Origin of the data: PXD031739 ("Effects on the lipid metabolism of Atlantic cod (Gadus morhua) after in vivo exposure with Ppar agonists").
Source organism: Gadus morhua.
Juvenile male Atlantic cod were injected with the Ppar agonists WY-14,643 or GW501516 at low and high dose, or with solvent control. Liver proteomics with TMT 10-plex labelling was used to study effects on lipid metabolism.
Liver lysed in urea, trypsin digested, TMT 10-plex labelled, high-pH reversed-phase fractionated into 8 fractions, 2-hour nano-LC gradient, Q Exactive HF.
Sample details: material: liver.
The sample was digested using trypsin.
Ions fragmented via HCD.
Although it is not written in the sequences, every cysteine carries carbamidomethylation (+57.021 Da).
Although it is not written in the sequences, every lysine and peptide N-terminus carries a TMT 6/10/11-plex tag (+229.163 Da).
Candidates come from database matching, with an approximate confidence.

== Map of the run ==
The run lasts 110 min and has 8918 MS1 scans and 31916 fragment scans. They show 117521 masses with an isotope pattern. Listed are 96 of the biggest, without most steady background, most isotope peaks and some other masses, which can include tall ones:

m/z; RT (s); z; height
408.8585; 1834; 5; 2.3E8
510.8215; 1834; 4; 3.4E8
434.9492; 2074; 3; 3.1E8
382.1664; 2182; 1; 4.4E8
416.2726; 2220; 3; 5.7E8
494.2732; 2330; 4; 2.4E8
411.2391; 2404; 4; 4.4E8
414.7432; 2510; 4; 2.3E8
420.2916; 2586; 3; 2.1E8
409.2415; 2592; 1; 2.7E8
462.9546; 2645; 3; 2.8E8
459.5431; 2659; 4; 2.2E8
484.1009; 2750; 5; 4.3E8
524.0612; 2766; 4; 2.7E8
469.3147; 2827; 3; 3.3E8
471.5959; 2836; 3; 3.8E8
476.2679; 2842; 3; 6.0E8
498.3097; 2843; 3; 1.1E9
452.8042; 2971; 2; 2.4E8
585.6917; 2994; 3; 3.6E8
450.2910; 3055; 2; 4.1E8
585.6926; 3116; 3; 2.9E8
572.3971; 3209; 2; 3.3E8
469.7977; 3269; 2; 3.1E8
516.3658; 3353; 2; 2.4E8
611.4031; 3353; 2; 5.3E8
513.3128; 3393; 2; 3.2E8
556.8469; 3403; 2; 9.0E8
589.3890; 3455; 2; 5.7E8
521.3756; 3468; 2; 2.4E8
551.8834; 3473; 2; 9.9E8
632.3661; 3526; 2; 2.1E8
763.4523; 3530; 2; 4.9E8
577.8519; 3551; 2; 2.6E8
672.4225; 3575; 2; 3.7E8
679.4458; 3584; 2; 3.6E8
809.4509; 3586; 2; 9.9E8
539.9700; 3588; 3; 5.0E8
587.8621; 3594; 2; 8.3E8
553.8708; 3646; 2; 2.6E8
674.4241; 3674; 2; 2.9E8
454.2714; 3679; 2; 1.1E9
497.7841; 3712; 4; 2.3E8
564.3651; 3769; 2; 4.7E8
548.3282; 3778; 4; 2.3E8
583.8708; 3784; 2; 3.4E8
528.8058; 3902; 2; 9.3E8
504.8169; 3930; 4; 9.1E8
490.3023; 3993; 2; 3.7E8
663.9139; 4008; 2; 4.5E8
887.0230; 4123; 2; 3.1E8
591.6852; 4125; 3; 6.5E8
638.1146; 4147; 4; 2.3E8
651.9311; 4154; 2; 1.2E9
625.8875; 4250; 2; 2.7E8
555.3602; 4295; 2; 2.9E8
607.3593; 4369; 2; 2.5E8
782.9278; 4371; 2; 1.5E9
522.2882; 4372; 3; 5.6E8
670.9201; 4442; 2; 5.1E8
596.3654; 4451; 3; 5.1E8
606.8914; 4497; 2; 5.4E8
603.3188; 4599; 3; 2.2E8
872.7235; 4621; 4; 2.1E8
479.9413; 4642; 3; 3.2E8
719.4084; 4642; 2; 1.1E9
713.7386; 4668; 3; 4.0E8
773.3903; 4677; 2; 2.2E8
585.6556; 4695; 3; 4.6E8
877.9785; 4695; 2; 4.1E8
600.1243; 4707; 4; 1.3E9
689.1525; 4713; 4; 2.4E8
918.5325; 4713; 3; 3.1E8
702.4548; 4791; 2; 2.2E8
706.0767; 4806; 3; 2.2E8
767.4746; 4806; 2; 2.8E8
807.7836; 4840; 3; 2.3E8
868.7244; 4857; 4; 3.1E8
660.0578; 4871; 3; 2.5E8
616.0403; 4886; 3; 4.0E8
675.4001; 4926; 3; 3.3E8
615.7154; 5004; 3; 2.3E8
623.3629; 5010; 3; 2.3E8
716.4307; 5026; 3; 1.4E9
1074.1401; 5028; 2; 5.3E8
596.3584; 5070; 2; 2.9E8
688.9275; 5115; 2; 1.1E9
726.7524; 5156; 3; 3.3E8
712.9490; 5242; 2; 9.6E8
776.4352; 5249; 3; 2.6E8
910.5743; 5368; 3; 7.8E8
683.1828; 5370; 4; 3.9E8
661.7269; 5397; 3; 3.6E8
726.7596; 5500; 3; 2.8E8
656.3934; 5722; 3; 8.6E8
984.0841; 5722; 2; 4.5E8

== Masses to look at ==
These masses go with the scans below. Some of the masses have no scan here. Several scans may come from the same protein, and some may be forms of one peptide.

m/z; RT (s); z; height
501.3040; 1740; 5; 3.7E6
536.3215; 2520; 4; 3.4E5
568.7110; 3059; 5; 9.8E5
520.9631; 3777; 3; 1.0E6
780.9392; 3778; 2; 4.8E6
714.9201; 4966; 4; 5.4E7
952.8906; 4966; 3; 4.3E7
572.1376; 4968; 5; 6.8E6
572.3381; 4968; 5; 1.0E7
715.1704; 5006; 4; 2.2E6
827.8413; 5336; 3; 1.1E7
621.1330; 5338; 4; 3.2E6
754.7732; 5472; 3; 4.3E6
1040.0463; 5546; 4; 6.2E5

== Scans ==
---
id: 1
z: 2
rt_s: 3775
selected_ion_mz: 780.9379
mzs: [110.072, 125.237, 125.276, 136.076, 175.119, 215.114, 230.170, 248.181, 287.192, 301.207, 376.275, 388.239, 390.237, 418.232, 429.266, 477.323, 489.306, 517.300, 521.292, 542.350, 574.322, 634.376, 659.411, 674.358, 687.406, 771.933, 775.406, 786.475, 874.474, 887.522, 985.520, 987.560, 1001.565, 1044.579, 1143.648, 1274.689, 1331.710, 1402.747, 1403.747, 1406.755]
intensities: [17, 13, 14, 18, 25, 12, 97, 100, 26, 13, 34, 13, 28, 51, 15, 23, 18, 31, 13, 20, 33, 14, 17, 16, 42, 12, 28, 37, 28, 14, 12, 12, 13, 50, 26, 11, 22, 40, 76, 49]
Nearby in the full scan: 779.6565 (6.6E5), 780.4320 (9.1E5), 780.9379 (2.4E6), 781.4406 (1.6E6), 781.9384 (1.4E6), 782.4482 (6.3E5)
Ion assignments:
175.12,y1
674.36,y8
775.41,y9
874.47,y10
987.56,y11
1044.58,y12
1143.65,y13
1274.69,y14
287.19,b1
418.23,b2
517.30,b3
574.32,b4
687.41,b5
786.48,b6
887.52,b7
1001.57,b9
215.11,y2-NH3
390.24,a2
489.31,a3
659.41,a5
771.93,precursor-H2O^2
230.17,tag ion
Best candidate: GMVGLVTGGASGLGR
How sure: 99%

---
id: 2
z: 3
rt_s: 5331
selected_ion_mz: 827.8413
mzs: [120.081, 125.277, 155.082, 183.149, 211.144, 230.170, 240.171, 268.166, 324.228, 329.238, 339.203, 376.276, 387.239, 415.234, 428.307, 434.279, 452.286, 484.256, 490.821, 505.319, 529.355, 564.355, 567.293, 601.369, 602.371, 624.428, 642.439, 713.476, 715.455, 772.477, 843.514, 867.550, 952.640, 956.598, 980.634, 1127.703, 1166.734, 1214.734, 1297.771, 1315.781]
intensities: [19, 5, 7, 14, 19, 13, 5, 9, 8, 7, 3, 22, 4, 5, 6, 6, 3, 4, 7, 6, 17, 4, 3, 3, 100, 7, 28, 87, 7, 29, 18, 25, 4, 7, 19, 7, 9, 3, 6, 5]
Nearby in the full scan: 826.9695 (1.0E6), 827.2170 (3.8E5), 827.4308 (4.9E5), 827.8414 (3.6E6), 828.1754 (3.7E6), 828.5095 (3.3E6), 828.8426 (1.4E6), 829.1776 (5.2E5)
Ion assignments:
376.28,y1
505.32,y2
602.37,y3
715.46,y4
772.48,y5
843.51,y6
956.60,y7
1166.73,y9
329.24,b1
428.31,b2
529.36,b3
642.44,b4
713.48,b5
867.55,b7
980.63,b8
1127.70,b9
1214.73,b10
1315.78,b11
624.43,b4-H2O
1297.77,b11-H2O
952.64,a8
155.08,internal PG
183.15,internal PL-CO
211.14,internal PL
268.17,internal PGL
324.23,internal PLL
339.20,internal IAPG
415.23,internal PGLF
452.29,internal PLLAG
120.08,imm. F
230.17,tag ion
Best candidate: VVTIAPGLFSTPLLAGLPEK
How sure: 99%

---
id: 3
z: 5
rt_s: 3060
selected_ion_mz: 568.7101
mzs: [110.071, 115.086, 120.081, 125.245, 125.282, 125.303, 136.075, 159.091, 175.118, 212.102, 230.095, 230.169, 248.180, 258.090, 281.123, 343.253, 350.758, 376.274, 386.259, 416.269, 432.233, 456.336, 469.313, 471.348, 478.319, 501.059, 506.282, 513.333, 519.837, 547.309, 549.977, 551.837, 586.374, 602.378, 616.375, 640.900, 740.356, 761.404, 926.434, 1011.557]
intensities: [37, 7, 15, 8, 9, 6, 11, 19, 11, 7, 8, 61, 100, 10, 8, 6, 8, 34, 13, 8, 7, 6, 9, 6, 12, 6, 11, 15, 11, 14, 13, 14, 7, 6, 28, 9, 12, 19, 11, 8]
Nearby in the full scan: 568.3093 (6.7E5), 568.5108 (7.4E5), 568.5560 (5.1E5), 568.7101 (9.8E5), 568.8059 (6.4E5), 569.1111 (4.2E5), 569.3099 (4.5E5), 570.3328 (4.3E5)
Ion assignments:
376.27,y1
513.33,y2
1011.56,y6
506.28,y6^2
416.27,b2
547.31,b3
761.40,b5
616.38,b7^2
586.37,internal DIK
110.07,imm. H
230.17,tag ion
Best candidate: VSMVDIKPCPN(+0.98)QPCQLHK
How sure: 70%
Lower-ranked matches: VSMVDIKPCPNQ(+0.98)PCQLHK (prob. 10%); VSMVDIKPCPNQPCQLHK as its M+1 isotope (prob. 5%)
The extra dalton could be deamidation or an isotope peak.

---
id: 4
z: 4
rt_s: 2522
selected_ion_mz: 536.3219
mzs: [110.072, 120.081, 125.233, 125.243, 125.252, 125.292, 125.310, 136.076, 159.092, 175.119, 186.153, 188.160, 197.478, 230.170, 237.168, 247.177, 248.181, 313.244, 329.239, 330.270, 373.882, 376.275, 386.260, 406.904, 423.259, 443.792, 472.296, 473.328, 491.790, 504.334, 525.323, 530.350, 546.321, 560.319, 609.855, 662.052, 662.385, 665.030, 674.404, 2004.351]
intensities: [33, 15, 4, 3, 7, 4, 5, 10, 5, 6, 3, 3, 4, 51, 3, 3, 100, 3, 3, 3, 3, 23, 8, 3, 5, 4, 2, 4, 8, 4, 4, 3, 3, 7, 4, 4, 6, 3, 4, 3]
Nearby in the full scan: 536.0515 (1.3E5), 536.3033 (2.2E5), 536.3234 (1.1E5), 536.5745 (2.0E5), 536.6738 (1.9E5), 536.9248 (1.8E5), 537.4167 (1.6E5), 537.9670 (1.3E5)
Ion assignments:
175.12,y1
443.79,b4^2
525.32,b5^2
120.08,imm. F
136.08,imm. Y
230.17,tag ion
Best candidate: KAVEYFSAASKPR as its M+1 isotope
How sure: 55%
Lower-ranked matches: HFEKLERVDGPK (prob. 10%)
More than one peptide fits the precursor and some of the fragments.

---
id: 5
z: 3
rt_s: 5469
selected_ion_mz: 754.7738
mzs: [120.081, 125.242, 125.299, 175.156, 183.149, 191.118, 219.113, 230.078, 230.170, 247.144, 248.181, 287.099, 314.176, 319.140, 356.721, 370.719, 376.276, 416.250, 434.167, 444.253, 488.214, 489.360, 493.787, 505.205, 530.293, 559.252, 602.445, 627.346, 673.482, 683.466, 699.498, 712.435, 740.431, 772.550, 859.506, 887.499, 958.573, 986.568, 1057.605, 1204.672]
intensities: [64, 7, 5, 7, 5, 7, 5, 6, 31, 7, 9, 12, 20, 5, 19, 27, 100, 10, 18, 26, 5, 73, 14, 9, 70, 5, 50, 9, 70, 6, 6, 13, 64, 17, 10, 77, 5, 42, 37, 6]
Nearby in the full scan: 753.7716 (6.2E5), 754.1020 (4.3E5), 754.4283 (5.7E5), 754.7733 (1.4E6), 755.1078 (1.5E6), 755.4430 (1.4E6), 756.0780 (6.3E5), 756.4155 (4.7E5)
Ion assignments:
376.28,y1
489.36,y2
602.45,y3
673.48,y4
772.55,y5
416.25,b1
530.29,b2
627.35,b3
740.43,b4
887.50,b5
986.57,b6
1057.61,b7
1204.67,b8
712.44,a4
859.51,a5
958.57,a6
191.12,internal AF-CO
219.11,internal AF
230.08,internal ND
247.14,internal FV
287.10,internal GND
319.14,internal FGN
434.17,internal FGND
120.08,imm. F
230.17,tag ion
Best candidate: WNPIFVAFGNDVALIK
How sure: 99%

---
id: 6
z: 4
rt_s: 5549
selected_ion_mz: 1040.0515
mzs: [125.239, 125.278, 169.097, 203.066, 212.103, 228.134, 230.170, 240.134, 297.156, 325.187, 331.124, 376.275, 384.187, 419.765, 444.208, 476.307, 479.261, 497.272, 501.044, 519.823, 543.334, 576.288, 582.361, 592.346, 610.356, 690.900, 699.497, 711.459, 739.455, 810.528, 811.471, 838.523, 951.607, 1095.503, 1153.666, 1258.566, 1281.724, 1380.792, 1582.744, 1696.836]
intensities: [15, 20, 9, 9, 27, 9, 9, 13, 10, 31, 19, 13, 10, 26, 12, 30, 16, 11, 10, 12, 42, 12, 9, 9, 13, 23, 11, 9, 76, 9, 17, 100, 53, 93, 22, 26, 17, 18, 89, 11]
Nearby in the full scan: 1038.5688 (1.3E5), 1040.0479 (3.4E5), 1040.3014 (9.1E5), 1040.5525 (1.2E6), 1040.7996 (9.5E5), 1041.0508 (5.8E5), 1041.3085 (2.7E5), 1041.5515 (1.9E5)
Ion assignments:
576.29,y5
1095.50,y9
1258.57,y10
1582.74,y13
543.33,b3
739.46,b5
838.52,b6
951.61,b7
1153.67,b9
1281.72,b10
1380.79,b11
711.46,a5
810.53,a6
169.10,internal PA
203.07,internal SD
212.10,internal PN
228.13,internal QV
240.13,internal PAA
297.16,internal PAAG
325.19,internal LPN
331.12,internal SDQ
384.19,internal PAAGS
444.21,internal LSDQ
497.27,internal PAAGSL
230.17,tag ion
Best candidate: LAEPVVLSDQVQLACLPAAGSLLPNLYPCYVTGWGR
How sure: 90%

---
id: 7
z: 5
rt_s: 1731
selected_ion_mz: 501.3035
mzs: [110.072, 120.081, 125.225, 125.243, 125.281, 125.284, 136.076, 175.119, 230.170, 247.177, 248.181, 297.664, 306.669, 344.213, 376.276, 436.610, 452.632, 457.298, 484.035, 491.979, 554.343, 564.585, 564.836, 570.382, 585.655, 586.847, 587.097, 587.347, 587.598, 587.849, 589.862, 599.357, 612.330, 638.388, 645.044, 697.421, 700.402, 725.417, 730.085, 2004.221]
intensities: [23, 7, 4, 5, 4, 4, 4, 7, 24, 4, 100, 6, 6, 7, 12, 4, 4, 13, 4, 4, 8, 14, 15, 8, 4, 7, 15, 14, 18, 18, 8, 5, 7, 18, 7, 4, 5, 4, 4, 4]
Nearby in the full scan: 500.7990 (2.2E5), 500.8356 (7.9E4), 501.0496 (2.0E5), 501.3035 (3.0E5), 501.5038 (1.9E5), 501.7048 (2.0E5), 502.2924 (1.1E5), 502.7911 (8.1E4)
Ion assignments: no assignments
Best candidate: none found

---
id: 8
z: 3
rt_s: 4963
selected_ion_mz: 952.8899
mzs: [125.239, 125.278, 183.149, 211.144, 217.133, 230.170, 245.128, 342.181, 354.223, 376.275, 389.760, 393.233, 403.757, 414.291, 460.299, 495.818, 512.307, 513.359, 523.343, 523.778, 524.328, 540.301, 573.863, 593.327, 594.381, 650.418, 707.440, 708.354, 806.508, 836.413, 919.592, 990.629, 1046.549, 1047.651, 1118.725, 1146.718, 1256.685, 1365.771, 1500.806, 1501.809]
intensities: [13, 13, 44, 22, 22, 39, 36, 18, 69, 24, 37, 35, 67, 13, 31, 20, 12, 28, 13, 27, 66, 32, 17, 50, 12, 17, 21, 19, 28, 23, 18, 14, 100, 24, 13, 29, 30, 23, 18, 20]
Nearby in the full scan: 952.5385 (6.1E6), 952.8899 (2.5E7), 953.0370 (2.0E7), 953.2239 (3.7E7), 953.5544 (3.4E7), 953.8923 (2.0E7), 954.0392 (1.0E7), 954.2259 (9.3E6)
Ion assignments:
376.28,y1
593.33,y3
708.35,y4
836.41,y5
1046.55,y7
523.78,y7^2
1256.69,y9
1500.81,y11
414.29,b2
513.36,b3
650.42,b4
707.44,b5
354.22,b5^2
806.51,b6
403.76,b6^2
919.59,b7
460.30,b7^2
990.63,b8
495.82,b8^2
1047.65,b9
524.33,b9^2
1146.72,b10
573.86,b10^2
1118.73,a10
183.15,internal PI-CO
211.14,internal PI
217.13,internal PF-CO
245.13,internal PF
342.18,internal PFP
230.17,tag ion
1501.81,y11 isotope
Best candidate: AIVHGVIAGVPIPFPIPIQDGCK
How sure: 99%

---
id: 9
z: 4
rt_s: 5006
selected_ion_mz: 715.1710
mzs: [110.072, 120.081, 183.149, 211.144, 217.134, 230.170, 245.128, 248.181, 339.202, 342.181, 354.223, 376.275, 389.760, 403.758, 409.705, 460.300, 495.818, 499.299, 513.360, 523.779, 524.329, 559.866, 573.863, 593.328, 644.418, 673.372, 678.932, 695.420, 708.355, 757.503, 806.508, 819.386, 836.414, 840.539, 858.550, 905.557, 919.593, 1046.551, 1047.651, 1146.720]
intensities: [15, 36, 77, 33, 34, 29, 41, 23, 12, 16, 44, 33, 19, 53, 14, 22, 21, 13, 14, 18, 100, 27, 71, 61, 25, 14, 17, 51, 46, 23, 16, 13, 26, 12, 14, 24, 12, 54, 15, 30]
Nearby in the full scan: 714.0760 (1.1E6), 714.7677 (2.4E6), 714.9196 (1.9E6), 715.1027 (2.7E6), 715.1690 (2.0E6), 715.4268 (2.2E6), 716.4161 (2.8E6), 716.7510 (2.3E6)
Ion assignments:
376.28,y1
593.33,y3
708.36,y4
836.41,y5
1046.55,y7
523.78,y7^2
513.36,b3
354.22,b5^2
806.51,b6
403.76,b6^2
919.59,b7
460.30,b7^2
495.82,b8^2
1047.65,b9
524.33,b9^2
1146.72,b10
573.86,b10^2
678.93,b12^2
819.39,y5-NH3
409.71,y5-H2O^2
183.15,internal PI-CO
211.14,internal PI
217.13,internal PF-CO
245.13,internal PF
339.20,internal PIQ
342.18,internal PFP
110.07,imm. H
120.08,imm. F
230.17,tag ion
Best candidate: AIVHGVIAGVPIPFPIPIQDGCK as its M+1 isotope
How sure: 99%

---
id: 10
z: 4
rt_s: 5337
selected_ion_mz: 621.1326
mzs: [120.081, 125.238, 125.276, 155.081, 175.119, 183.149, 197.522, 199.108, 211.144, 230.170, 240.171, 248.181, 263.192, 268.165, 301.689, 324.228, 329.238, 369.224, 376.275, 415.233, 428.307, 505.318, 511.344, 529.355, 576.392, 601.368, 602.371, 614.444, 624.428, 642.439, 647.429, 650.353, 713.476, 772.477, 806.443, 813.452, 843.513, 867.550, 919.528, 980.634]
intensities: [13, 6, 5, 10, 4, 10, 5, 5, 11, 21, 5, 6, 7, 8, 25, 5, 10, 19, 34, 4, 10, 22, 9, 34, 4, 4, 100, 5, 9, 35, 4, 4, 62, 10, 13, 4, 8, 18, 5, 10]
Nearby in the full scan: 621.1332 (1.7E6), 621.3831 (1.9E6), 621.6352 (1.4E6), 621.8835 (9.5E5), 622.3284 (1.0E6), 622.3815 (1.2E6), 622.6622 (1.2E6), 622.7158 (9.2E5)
The same neutral mass as scan 2, at another charge and at about the same time. The peaks in common include that scan's b5, b7, b8, y1, y2, y3, y5 and y6.
Ion assignments:
376.28,y1
505.32,y2
602.37,y3
301.69,y3^2
772.48,y5
843.51,y6
329.24,b1
428.31,b2
529.36,b3
642.44,b4
713.48,b5
867.55,b7
980.63,b8
511.34,b3-H2O
624.43,b4-H2O
614.44,a4
155.08,internal PG
183.15,internal PL-CO
199.11,internal TP
211.14,internal PL
268.17,internal PGL
324.23,internal PLL
415.23,internal PGLF
120.08,imm. F
230.17,tag ion
Best candidate: VVTIAPGLFSTPLLAGLPEK
How sure: 99%

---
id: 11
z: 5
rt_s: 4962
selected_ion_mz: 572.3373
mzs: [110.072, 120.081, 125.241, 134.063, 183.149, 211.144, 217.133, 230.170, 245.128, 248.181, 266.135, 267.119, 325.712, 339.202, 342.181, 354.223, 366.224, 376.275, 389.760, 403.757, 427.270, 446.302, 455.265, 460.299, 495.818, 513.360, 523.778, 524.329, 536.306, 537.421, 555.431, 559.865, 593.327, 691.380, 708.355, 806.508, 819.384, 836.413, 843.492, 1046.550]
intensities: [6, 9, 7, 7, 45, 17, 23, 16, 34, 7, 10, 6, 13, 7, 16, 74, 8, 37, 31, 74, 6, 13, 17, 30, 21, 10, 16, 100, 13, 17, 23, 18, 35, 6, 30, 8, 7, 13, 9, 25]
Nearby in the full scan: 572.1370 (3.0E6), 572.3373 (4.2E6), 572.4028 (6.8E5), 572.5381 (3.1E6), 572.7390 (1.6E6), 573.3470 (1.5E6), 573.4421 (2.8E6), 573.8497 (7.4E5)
Ion assignments:
376.28,y1
536.31,y2
593.33,y3
708.36,y4
836.41,y5
1046.55,y7
523.78,y7^2
513.36,b3
325.71,b4^2
354.22,b5^2
806.51,b6
403.76,b6^2
460.30,b7^2
495.82,b8^2
524.33,b9^2
819.38,y5-NH3
183.15,internal PI-CO
211.14,internal PI
217.13,internal PF-CO
245.13,internal PF
339.20,internal PIQ
342.18,internal PFP
455.27,internal PIPF
110.07,imm. H
120.08,imm. F
230.17,tag ion
Best candidate: AIVHGVIAGVPIPFPIPIQDGCK as its M+1 isotope
How sure: 99%

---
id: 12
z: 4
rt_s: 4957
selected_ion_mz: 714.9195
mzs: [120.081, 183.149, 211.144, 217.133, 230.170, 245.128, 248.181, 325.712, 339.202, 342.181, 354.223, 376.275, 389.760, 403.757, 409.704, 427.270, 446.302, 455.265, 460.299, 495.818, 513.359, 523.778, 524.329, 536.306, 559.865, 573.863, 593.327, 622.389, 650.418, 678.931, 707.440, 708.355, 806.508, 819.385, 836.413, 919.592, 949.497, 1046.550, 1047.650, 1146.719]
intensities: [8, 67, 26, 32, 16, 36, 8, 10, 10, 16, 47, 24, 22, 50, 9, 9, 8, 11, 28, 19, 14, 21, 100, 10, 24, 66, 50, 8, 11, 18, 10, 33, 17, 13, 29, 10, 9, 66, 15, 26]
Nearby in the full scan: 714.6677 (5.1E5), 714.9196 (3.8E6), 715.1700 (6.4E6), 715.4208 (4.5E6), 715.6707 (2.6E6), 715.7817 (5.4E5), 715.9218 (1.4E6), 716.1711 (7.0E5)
The same neutral mass as scan 8, at another charge and at about the same time. Recurring here: scan 8's b10, b10^2, y1, y3, y4, y5, y7 and y7^2.
Ion assignments:
376.28,y1
536.31,y2
593.33,y3
708.36,y4
836.41,y5
949.50,y6
1046.55,y7
523.78,y7^2
513.36,b3
650.42,b4
325.71,b4^2
707.44,b5
354.22,b5^2
806.51,b6
403.76,b6^2
919.59,b7
460.30,b7^2
495.82,b8^2
1047.65,b9
524.33,b9^2
1146.72,b10
573.86,b10^2
622.39,b11^2
678.93,b12^2
819.39,y5-NH3
409.70,y5-H2O^2
183.15,internal PI-CO
211.14,internal PI
217.13,internal PF-CO
245.13,internal PF
339.20,internal PIQ
342.18,internal PFP
455.27,internal PIPF
120.08,imm. F
230.17,tag ion
Best candidate: AIVHGVIAGVPIPFPIPIQDGCK
How sure: 99%

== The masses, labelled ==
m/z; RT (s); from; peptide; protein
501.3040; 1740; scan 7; no label; -
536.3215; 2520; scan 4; KAVEYFSAASKPR as its M+1 isotope (uncertain); hsd17b10, if the peptide is right
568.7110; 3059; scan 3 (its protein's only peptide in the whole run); VSMVDIKPCPN(+0.98)QPCQLHK (uncertain); npc2 (rests on one peptide)
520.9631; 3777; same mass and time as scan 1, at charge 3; GMVGLVTGGASGLGR; hsd17b10
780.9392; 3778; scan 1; GMVGLVTGGASGLGR; hsd17b10
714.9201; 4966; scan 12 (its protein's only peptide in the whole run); AIVHGVIAGVPIPFPIPIQDGCK; npc2 (rests on one peptide)
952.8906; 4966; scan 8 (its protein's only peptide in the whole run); AIVHGVIAGVPIPFPIPIQDGCK; npc2 (rests on one peptide)
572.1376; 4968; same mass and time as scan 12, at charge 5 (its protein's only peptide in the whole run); AIVHGVIAGVPIPFPIPIQDGCK; npc2 (rests on one peptide)
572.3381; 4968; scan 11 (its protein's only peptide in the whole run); AIVHGVIAGVPIPFPIPIQDGCK as its M+1 isotope; npc2 (rests on one peptide)
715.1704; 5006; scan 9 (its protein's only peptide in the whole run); AIVHGVIAGVPIPFPIPIQDGCK as its M+1 isotope; npc2 (rests on one peptide)
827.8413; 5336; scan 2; VVTIAPGLFSTPLLAGLPEK; hsd17b10
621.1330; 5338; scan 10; VVTIAPGLFSTPLLAGLPEK; hsd17b10
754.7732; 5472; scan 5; WNPIFVAFGNDVALIK; ela3l
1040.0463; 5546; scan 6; LAEPVVLSDQVQLACLPAAGSLLPNLYPCYVTGWGR; ela3l

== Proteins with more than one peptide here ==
- Scans 1, 2 and 10: 2 peptides of 3-hydroxyacyl-CoA dehydrogenase type-2 (hsd17b10, A0A8C4ZZ74). These scans cover residues 951-965 and 1134-1153 of its 1202 residues. Scan 4 may belong here too.
- Scans 3, 8, 9, 11 and 12: 2 peptides of NPC intracellular cholesterol transporter 2 (npc2, A0A8C5F8Q7). These scans cover residues 34-51 and 72-94 of its 149 residues.
- Scans 5 and 6: 2 peptides of Elastase 3 like (ela3l, A0A8C5C8V8). These scans cover residues 169-220 of its 337 residues.